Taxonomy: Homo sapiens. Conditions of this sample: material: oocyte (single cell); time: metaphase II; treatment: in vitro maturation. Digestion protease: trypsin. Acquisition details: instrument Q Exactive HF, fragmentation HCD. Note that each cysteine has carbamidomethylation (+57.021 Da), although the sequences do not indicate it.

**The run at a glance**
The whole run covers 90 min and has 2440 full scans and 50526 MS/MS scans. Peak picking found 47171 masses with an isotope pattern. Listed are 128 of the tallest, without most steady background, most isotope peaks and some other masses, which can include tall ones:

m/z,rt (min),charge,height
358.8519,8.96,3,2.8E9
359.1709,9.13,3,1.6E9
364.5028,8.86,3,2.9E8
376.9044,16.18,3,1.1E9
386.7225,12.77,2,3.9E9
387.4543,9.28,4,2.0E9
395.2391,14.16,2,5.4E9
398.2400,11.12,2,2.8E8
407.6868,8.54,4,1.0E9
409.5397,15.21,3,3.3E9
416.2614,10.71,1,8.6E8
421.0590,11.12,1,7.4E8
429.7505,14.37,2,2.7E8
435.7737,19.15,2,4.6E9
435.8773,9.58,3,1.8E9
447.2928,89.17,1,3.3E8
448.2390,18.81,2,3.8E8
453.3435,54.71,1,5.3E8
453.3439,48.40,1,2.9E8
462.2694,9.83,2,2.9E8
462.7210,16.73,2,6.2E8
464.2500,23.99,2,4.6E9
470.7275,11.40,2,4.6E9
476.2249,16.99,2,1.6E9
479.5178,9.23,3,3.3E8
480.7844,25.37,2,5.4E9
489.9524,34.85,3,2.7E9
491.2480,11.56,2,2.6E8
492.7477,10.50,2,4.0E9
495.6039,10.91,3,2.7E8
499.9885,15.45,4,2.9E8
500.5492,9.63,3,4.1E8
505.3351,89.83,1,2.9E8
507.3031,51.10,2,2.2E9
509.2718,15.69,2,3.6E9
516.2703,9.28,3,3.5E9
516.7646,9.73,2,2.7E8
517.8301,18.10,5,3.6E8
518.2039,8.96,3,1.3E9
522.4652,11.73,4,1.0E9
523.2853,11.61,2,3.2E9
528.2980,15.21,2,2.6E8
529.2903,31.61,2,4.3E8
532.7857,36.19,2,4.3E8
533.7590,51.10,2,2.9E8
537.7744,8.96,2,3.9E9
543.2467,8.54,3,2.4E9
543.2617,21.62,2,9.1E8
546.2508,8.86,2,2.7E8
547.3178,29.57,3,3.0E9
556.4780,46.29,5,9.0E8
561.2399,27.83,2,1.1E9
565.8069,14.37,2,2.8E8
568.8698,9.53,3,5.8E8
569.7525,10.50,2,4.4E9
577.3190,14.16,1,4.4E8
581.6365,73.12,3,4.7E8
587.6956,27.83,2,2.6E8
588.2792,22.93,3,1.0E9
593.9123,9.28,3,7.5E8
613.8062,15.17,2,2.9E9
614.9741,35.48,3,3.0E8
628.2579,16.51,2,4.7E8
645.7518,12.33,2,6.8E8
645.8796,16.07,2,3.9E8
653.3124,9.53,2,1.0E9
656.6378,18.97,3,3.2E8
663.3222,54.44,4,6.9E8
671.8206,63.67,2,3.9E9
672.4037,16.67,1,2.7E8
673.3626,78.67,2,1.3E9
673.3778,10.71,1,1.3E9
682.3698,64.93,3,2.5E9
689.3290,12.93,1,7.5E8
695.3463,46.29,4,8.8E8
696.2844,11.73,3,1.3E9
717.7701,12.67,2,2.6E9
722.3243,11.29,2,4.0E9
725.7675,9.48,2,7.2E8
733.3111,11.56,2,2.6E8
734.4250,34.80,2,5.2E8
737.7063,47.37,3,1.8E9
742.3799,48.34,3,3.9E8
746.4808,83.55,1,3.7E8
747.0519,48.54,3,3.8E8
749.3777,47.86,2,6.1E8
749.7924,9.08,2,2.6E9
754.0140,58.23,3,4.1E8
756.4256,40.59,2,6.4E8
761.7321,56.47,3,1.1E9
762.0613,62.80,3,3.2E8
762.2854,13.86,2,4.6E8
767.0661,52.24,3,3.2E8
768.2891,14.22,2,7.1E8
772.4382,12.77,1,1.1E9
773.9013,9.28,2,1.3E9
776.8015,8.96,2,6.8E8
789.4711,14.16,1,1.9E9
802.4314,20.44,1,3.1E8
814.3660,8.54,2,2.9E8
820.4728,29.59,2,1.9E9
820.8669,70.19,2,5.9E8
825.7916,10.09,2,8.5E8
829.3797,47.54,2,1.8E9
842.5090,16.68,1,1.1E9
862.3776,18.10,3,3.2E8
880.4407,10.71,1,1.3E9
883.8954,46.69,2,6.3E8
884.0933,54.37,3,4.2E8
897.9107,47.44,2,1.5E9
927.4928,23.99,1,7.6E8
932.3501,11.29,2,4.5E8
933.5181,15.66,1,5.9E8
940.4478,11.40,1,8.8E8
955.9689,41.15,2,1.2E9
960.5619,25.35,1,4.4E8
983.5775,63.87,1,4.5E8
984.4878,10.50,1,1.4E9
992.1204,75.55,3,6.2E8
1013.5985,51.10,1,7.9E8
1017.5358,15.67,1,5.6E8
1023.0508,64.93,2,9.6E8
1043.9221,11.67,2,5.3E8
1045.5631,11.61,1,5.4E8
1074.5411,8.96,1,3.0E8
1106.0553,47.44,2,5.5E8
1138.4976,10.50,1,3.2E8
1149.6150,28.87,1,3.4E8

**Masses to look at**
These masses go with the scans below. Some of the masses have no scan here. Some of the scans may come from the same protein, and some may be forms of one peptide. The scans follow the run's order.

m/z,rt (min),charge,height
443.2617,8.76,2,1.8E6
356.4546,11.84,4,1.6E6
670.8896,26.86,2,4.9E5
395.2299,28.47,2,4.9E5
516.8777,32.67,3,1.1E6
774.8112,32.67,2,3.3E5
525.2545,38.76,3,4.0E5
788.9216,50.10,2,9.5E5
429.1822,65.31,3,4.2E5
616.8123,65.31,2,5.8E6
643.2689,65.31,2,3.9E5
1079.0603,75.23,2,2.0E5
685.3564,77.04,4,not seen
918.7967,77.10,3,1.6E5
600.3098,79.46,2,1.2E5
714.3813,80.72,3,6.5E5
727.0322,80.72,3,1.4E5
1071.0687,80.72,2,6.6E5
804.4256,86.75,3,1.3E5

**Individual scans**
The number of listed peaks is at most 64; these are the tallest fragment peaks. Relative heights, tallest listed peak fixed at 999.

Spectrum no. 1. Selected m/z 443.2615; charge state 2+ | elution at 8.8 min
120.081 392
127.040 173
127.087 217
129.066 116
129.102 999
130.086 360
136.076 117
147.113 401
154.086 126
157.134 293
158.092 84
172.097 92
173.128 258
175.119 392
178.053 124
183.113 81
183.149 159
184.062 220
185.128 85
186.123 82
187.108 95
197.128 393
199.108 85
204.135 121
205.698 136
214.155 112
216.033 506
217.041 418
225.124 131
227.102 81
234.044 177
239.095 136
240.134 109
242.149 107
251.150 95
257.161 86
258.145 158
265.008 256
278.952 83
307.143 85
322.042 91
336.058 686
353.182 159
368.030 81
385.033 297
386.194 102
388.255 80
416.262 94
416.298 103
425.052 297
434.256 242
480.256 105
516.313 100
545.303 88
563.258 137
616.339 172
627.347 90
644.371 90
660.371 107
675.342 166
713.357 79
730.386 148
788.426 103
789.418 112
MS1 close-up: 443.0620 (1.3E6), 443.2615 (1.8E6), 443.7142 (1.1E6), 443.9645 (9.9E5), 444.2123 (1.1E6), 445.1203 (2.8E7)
Ion assignments: y1 147.11 | y3 388.26 | y4 516.31 | y5 644.37 | b2 242.15 | y1-H2O 129.10 | y1-NH3 130.09 | y2-H2O 257.16 | y2-NH3 258.15 | y5-NH3 627.35 | b2-NH3 225.12 | b3-NH3 353.18 | b4-H2O 480.26 | a2 214.16 | precursor-H2O++ 434.26
Ranked matches:
1. QLQQLQK (prob. 0.95)

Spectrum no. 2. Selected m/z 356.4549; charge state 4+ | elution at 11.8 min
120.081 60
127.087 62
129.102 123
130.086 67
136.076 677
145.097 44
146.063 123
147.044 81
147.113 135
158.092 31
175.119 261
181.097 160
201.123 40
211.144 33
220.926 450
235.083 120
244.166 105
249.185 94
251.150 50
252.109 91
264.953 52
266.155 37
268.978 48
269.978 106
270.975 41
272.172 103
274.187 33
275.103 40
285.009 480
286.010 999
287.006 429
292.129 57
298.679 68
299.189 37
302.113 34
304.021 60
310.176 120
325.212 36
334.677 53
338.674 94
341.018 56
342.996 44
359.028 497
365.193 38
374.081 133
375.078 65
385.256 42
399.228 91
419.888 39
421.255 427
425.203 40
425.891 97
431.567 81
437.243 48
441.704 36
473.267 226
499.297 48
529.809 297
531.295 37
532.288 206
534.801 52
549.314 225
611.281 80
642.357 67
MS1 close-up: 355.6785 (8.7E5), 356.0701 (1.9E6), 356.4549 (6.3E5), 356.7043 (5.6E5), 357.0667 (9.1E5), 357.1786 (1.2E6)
Ion assignments: y1 175.12 | y5 642.36 | y7++ 473.27 | y8++ 529.81 | y9+++ 399.23 | y10+++ 437.24 | b3 365.19 | y1-NH3 158.09 | F immonium 120.08
Ranked matches:
1. LNHIFRPQIER (prob. 0.90)

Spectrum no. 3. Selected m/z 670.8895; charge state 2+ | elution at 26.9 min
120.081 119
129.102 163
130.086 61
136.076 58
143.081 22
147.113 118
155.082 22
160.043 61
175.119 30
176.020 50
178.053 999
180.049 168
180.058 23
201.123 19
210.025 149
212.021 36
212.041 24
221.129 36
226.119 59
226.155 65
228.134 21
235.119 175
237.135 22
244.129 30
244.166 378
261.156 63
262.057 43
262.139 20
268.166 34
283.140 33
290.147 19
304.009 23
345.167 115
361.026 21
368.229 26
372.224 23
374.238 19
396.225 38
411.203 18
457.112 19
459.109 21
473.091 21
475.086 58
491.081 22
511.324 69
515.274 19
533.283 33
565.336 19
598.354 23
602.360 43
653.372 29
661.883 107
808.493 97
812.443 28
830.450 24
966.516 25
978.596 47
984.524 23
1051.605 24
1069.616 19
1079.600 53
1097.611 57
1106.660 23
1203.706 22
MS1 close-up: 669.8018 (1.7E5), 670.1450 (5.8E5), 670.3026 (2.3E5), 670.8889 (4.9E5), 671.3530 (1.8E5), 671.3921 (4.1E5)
Ion assignments: y1 147.11 | y2 244.17 | y5 511.32 | y6 598.35 | y8 808.49 | y10 978.60 | y11 1106.66 | y12 1203.71 | y12++ 602.36 | b2 235.12 | b5 533.28 | b8 830.45 | b10 984.52 | b11 1097.61 | y1-H2O 129.10 | y1-NH3 130.09 | y2-H2O 226.16 | b3-H2O 345.17 | b5-H2O 515.27 | b8-H2O 812.44 | b10-H2O 966.52 | b11-H2O 1079.60 | a11 1069.62 | precursor-H2O++ 661.88 | GLP internal 268.17 | PQG internal 283.14 | PQGL internal 396.23 | PLSPGL internal 565.34
Ranked matches:
1. HPQGLPLSPGLPK (prob. 0.99)

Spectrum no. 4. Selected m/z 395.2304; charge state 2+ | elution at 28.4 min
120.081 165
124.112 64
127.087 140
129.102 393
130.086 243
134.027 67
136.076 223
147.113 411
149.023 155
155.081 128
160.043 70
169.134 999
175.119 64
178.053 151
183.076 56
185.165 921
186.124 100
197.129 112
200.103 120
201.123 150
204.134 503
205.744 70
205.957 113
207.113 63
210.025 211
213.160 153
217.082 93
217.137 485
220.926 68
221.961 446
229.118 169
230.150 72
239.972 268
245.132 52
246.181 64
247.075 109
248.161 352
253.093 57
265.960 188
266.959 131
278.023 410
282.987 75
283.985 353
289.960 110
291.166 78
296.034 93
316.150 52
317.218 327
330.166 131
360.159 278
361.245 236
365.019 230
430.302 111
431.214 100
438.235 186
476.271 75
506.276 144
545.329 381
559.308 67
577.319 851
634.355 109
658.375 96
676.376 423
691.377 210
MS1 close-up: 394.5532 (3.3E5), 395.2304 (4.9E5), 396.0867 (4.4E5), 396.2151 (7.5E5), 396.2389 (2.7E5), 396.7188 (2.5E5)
Ion assignments: y1 147.11 | y2 204.13 | y3 317.22 | y4 430.30 | y5 545.33 | y6 676.38 | b2 245.13 | b3 360.16 | y1-H2O 129.10 | y1-NH3 130.09 | y2-H2O 186.12 | a2 217.14
Ranked matches:
1. LMDIIGK (prob. 0.99)

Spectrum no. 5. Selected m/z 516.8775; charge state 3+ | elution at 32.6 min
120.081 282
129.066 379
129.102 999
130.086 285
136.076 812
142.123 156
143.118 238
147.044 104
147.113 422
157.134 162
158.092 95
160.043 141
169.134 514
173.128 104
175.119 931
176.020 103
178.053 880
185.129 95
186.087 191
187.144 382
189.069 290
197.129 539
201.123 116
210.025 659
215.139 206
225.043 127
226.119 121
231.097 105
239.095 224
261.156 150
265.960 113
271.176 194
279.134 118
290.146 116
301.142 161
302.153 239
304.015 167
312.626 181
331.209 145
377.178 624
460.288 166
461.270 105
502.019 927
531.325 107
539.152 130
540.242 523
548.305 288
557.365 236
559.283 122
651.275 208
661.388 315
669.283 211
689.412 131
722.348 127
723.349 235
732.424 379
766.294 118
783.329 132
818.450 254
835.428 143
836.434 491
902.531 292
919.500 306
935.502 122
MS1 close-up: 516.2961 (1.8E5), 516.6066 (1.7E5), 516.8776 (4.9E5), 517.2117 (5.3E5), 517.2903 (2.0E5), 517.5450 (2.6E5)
Ion assignments: y1 175.12 | y2 290.15 | y3 377.18 | y4 540.24 | y5 669.28 | y6 783.33 | b2 129.07 | b3 186.09 | b8 766.29 | y5-H2O 651.28 | a3 158.09 | Y immonium 136.08
Ranked matches:
1. AGGIETIANEYSDR with an iron(III) ion in place of three protons (+52.911 Da) (unlocalised) (prob. 0.90)

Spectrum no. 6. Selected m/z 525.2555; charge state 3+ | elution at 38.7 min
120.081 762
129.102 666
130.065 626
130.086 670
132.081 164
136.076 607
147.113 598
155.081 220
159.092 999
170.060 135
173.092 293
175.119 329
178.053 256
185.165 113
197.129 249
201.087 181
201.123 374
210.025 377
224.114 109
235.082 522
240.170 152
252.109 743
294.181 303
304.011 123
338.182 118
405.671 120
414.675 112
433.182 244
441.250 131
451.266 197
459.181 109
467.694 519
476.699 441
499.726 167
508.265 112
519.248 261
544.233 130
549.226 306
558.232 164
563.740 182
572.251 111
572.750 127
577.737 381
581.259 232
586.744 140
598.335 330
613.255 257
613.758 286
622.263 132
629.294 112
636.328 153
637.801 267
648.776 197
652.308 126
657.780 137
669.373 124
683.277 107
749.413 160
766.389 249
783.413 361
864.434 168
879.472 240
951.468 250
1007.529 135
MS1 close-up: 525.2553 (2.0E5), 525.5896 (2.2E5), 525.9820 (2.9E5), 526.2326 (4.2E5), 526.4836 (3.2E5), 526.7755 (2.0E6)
Ion assignments: y1 147.11 | y9++ 499.73 | y10++ 581.26 | y11++ 637.80 | b2 201.09 | y1-H2O 129.10 | y1-NH3 130.09 | y10-H2O++ 572.25 | y10-NH3++ 572.75 | y11-NH3++ 629.29 | a2 173.09 | precursor-H2O+++ 519.25 | Y immonium 136.08
Ranked matches:
1. EAVLYVDSQEAALK and a potassium ion in place of a proton (+37.956 Da), position not fixed by the fragments (prob. 0.40)

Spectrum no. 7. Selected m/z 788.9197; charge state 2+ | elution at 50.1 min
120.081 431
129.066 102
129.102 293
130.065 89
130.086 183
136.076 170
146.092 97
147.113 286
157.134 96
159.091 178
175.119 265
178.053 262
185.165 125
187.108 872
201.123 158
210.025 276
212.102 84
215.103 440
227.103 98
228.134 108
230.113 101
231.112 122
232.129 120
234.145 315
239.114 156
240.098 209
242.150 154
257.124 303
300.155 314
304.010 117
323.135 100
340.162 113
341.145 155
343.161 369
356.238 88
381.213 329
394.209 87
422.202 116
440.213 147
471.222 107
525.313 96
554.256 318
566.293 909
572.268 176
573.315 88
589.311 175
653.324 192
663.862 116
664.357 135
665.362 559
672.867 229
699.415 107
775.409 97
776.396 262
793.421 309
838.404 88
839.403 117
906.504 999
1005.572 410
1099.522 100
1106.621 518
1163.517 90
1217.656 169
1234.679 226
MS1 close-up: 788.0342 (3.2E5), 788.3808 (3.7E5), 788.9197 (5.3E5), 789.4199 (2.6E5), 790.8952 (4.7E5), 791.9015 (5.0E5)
Ion assignments: y1 147.11 | y2 234.15 | y3 381.21 | y5 566.29 | y6 665.36 | y7 793.42 | y8 906.50 | y9 1005.57 | y10 1106.62 | y11 1234.68 | b2 215.10 | b3 343.16 | b4 471.22 | b5 572.27 | y1-H2O 129.10 | y1-NH3 130.09 | y7-H2O 775.41 | y7-NH3 776.40 | y11-NH3 1217.66 | y12-H2O++ 672.87 | b5-H2O 554.26 | b6-H2O 653.32 | a2 187.11 | TV internal 201.12 | QT-H2O internal 212.10 | VQ internal 228.13 | QT internal 230.11 | LQ internal 242.15 | QQ internal 257.12 | F immonium 120.08
Ranked matches:
1. DVQQTVLQVGQFSK (prob. 0.99)

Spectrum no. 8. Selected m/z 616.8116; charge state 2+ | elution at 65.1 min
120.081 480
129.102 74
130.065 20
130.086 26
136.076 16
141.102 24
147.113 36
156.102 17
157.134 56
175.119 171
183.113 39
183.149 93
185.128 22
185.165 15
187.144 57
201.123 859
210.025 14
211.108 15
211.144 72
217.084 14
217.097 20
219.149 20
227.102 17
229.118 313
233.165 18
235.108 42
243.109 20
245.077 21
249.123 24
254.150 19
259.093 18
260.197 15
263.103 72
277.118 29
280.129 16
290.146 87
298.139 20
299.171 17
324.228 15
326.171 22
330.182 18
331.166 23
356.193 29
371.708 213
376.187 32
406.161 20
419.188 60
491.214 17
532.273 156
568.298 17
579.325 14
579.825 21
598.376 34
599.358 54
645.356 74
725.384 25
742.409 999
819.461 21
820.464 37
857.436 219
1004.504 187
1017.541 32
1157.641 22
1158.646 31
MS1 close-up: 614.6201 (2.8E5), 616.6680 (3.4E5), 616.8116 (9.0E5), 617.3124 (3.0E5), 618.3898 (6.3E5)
Ion assignments: y1 175.12 | y2 290.15 | y3 419.19 | y4 532.27 | y5 645.36 | y6 742.41 | y6++ 371.71 | y7 857.44 | y8 1004.50 | b2 229.12 | b3 376.19 | b4 491.21 | y6-NH3 725.38 | b2-H2O 211.11 | a2 201.12 | PI-CO internal 183.15 | PI internal 211.14 | ED-CO internal 217.08 | FD-CO internal 235.11 | ED internal 245.08 | FD internal 263.10 | PII internal 324.23 | DPI internal 326.17 | PIIED internal 568.30 | F immonium 120.08
Ranked matches:
1. DLFDPIIEDR (prob. 0.99)

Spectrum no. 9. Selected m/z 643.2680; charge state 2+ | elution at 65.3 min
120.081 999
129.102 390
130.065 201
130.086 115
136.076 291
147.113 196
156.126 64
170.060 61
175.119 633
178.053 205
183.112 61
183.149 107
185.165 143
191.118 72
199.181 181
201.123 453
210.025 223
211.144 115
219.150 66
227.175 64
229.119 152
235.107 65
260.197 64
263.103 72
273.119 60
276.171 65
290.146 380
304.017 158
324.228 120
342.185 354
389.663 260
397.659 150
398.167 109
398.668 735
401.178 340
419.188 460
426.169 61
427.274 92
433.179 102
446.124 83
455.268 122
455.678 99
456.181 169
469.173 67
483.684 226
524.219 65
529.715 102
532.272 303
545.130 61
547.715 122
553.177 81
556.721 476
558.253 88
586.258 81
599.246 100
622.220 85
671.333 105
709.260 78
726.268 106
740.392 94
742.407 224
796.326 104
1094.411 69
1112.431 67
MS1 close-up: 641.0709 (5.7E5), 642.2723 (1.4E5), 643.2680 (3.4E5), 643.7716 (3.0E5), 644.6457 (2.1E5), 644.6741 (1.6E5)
Relative to scan 8, this peptide measures about 52.91 Da heavier. The peaks in common include scan 8's b2, y1, y2, y3, y4 and y6.
Ion assignments: y1 175.12 | y2 290.15 | y3 419.19 | y4 532.27 | y6 742.41 | y7++ 455.68 | b2 229.12 | y2-NH3 273.12 | y3-H2O 401.18 | a2 201.12 | PII internal 324.23 | F immonium 120.08
Ranked matches:
1. DLFDPIIEDR with an iron(III) ion in place of three protons (+52.911 Da); the site is not settled (prob. 0.90)

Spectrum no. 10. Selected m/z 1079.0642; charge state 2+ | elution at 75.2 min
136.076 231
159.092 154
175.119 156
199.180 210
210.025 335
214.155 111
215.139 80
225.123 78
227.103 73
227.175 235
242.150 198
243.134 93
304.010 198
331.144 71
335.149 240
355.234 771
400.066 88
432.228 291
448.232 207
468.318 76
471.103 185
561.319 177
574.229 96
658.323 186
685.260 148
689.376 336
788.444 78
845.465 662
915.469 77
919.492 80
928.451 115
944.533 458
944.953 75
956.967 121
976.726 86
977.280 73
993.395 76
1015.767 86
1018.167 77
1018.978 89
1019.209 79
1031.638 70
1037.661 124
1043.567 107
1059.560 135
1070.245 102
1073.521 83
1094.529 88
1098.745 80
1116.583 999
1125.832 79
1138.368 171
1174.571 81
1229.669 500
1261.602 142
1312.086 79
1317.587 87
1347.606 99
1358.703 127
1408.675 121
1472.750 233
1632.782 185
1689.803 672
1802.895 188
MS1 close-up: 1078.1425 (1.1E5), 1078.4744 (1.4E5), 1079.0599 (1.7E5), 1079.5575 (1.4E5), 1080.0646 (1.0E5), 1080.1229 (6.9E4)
Ion assignments: y1 175.12 | y2 335.15 | y3 448.23 | y4 561.32 | y5 689.38 | y6 788.44 | y7 845.47 | y8 944.53 | y9 1059.56 | y10 1116.58 | y11 1229.67 | y12 1358.70 | y13 1472.75 | y14 1632.78 | y15 1689.80 | y16 1802.90 | b2 227.18 | b3 355.23 | b4 468.32 | b8 928.45 | y17-H2O++ 956.97 | a2 199.18 | LQ-CO internal 214.16 | EI-CO internal 215.14 | EI-H2O internal 225.12 | LQ internal 242.15 | EI internal 243.13 | IGC internal 331.14
Ranked matches:
1. ILQIGCNEIGDVGVQLLCR (prob. 0.99)

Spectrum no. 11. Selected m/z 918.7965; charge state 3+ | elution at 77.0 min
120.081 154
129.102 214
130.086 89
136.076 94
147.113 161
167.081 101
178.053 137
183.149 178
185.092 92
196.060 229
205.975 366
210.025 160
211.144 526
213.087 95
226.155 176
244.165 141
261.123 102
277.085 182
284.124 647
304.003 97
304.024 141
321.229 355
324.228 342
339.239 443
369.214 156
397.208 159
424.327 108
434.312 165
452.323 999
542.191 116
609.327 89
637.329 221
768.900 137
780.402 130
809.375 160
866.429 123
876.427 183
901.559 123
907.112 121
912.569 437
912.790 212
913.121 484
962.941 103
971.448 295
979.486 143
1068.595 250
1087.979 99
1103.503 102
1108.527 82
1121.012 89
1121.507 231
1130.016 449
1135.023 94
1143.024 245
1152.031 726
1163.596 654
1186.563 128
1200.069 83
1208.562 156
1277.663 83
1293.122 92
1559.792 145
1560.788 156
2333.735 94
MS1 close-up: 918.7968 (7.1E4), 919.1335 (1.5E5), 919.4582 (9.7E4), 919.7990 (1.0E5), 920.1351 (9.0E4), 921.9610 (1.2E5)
Ion assignments: y1 147.11 | y6 637.33 | y8 809.38 | y10 979.49 | y11 1108.53 | y20++ 971.45 | y22++ 1103.50 | y23++ 1152.03 | y24++ 1208.56 | b2 226.16 | b3 339.24 | b4 452.32 | y1-H2O 129.10 | y1-NH3 130.09 | y20-NH3++ 962.94 | y23-H2O++ 1143.02 | y24-NH3++ 1200.07 | b3-H2O 321.23 | b4-H2O 434.31 | a4 424.33 | precursor-H2O+++ 912.79 | precursor-NH3+++ 913.12 | PL-CO internal 183.15 | PL internal 211.14 | PY internal 261.12 | PLL internal 324.23 | F immonium 120.08 | Y immonium 136.08
Ranked matches:
1. KPLLPYTPGSDVAGVIEAVGDNASAFK with a calcium ion in place of two protons (+37.947 Da); the site is not settled (prob. 0.40)

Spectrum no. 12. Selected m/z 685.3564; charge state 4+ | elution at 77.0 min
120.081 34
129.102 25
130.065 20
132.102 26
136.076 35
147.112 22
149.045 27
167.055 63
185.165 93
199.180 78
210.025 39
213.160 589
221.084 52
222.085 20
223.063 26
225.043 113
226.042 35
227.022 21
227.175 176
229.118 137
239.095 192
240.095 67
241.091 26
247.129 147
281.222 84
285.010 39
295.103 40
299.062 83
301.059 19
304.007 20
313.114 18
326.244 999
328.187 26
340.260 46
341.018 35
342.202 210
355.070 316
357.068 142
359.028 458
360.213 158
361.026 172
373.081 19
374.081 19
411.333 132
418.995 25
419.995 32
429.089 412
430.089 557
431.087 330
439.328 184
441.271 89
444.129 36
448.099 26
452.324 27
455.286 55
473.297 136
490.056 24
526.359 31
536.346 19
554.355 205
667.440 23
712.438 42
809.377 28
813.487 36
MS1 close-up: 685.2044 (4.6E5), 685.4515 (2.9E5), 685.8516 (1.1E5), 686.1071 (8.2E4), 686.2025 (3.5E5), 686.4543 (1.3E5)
Ion assignments: nothing assigned
Ranked matches: no peptide assigned

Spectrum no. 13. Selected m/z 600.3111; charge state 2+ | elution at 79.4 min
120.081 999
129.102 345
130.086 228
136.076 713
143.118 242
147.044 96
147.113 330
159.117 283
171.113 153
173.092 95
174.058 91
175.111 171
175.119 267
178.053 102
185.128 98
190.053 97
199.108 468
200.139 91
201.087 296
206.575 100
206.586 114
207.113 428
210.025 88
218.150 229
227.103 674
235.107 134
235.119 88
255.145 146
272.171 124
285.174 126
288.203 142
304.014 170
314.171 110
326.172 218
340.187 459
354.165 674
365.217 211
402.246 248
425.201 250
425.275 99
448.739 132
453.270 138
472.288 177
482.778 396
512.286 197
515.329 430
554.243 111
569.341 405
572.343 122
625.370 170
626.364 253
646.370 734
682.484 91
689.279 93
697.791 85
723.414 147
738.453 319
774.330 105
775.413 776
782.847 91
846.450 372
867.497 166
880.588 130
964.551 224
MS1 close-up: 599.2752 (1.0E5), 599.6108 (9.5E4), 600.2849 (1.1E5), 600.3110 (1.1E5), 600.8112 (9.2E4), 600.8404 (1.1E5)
Ion assignments: y1 175.12 | y2 288.20 | y3 402.25 | y4 515.33 | y5 646.37 | y6 775.41 | y7 846.45 | b3 354.17 | b4 425.20 | b5 554.24 | a3 326.17 | ELA internal 314.17
Ranked matches:
1. (pyro)-QELAEMLNLR (prob. 0.99)

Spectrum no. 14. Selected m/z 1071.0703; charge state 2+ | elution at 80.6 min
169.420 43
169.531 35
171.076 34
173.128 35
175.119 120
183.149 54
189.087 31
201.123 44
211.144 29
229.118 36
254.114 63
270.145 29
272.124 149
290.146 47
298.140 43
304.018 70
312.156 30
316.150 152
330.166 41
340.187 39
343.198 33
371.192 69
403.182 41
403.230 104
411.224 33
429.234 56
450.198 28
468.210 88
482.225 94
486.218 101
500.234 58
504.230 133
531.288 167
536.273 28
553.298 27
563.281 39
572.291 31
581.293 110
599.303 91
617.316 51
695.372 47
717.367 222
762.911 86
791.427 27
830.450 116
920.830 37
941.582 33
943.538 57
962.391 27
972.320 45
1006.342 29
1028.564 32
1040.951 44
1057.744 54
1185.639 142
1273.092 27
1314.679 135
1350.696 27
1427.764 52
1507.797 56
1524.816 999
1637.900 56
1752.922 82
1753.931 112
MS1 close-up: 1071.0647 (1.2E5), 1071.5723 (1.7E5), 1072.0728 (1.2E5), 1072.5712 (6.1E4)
Ion assignments: y1 175.12 | y2 290.15 | y3 403.23 | y4 531.29 | y5 717.37 | y6 830.45 | y7 943.54 | y9 1185.64 | y10 1314.68 | y11 1427.76 | y12 1524.82 | y12++ 762.91 | y13 1637.90 | y14 1752.92 | b2 189.09 | b5 504.23 | b6 617.32 | y12-NH3 1507.80 | b2-H2O 171.08 | b3-H2O 272.12 | b4-H2O 371.19 | b5-H2O 486.22 | b6-H2O 599.30 | TV-CO internal 173.13 | LP-CO internal 183.15 | TV internal 201.12 | LP internal 211.14 | DL internal 229.12 | TVD-H2O internal 298.14 | TVD internal 316.15 | PIE internal 340.19 | STVD internal 403.18 | TVDL internal 429.23 | PIENQL internal 695.37 | y14 isotope 1753.93
Ranked matches:
1. TSTVDLPIENQLLWQIDR (prob. 0.99)

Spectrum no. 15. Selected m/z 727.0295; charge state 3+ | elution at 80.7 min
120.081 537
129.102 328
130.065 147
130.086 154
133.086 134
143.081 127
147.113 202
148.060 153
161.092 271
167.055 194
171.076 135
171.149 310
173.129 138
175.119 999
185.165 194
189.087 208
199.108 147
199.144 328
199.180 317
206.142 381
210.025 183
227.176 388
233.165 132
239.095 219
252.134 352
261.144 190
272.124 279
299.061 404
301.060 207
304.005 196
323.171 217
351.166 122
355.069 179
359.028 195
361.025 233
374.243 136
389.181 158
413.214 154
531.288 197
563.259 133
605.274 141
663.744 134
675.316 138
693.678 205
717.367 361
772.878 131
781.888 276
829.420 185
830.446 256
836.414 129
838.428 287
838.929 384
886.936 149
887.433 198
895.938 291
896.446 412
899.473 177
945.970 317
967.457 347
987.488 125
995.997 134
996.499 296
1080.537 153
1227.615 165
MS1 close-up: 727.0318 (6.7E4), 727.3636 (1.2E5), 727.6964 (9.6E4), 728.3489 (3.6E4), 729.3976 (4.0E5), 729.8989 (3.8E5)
Ion assignments: y1 175.12 | y4 531.29 | y5 717.37 | y6 830.45 | y12++ 781.89 | y13++ 838.43 | y14++ 895.94 | y16++ 996.00 | b2 189.09 | y12-H2O++ 772.88 | y13-H2O++ 829.42 | y14-H2O++ 886.94 | y14-NH3++ 887.43 | y16-NH3++ 987.49 | b2-H2O 171.08 | b3-H2O 272.12 | a2 161.09 | y13++ isotope 838.93 | y14++ isotope 896.45 | y16++ isotope 996.50
Ranked matches:
1. TSTVDLPIENQLLWQIDR and a calcium ion in place of two protons (+37.947 Da), position not fixed by the fragments (prob. 0.40)

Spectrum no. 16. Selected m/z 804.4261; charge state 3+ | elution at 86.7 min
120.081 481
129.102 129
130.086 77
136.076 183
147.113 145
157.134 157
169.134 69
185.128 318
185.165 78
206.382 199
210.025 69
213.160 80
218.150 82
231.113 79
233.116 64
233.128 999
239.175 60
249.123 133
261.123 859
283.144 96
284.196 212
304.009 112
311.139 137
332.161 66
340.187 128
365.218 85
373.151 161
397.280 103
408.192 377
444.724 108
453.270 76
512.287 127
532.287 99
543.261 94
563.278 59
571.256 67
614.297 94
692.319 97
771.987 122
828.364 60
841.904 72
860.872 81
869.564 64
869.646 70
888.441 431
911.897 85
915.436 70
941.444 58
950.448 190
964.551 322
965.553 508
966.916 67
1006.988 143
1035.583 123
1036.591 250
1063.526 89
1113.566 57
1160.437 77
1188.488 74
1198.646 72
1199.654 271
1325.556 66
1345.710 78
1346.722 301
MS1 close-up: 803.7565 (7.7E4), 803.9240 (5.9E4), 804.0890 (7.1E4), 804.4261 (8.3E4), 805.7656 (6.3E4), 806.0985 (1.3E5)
Ion assignments: nothing assigned
Ranked matches: not identified

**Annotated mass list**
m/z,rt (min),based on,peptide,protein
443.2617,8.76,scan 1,QLQQLQK,TPRXL
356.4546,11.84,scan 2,LNHIFRPQIER,BOD1
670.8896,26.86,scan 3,HPQGLPLSPGLPK,TPRXL
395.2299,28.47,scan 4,LMDIIGK,DDX4 (or a close relative)
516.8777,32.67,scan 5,AGGIETIANEYSDR + an iron(III) ion in place of three protons (+52.911 Da) (site open),HSPA4
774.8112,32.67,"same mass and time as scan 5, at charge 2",AGGIETIANEYSDR + an iron(III) ion in place of three protons (+52.911 Da) (site open),HSPA4
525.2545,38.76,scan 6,"EAVLYVDSQEAALK, carrying a potassium ion in place of a proton (+37.956 Da) at an undetermined site (only a guess)","CRYM, if the peptide is right"
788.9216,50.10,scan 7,DVQQTVLQVGQFSK,DDX4
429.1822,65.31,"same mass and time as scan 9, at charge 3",DLFDPIIEDR with an iron(III) ion in place of three protons (+52.911 Da) (unlocalised),CKB
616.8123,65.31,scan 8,DLFDPIIEDR,CKB
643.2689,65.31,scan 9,"DLFDPIIEDR plus an iron(III) ion in place of three protons (+52.911 Da), site not determined",CKB
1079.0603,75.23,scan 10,ILQIGCNEIGDVGVQLLCR,NLRP4
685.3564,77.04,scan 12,unassigned,-
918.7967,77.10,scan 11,KPLLPYTPGSDVAGVIEAVGDNASAFK with a calcium ion in place of two protons (+37.947 Da) (unlocalised) (only a guess),"CRYZ, if the peptide is right"
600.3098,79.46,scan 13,(pyro)-QELAEMLNLR,TPRXL
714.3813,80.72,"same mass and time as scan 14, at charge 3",TSTVDLPIENQLLWQIDR,HSPA4
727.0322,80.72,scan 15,TSTVDLPIENQLLWQIDR with a calcium ion in place of two protons (+37.947 Da); the site is not settled (only a guess),"HSPA4, if the peptide is right"
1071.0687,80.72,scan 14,TSTVDLPIENQLLWQIDR,HSPA4
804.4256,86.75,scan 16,unassigned,-

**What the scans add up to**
- Scans 1, 3 and 13: 3 peptides of Tetra-peptide repeat homeobox-like protein (TPRXL, Q17RH7). These scans cover residues 6-18, 51-60 and 84-90 of its 139 residues.
- Scans 4 and 7: 2 peptides of Probable ATP-dependent RNA helicase DDX4 (DDX4, Q9NQI0). These scans cover residues 426-432 and 514-527 of its 724 residues. 1 of the peptides could also come from a close relative.
- Scans 5 and 14: 2 peptides of Heat shock 70 kDa protein 4 (HSPA4, P34932). These scans cover residues 20-33 and 574-591 of its 840 residues. Scan 15 may belong here too.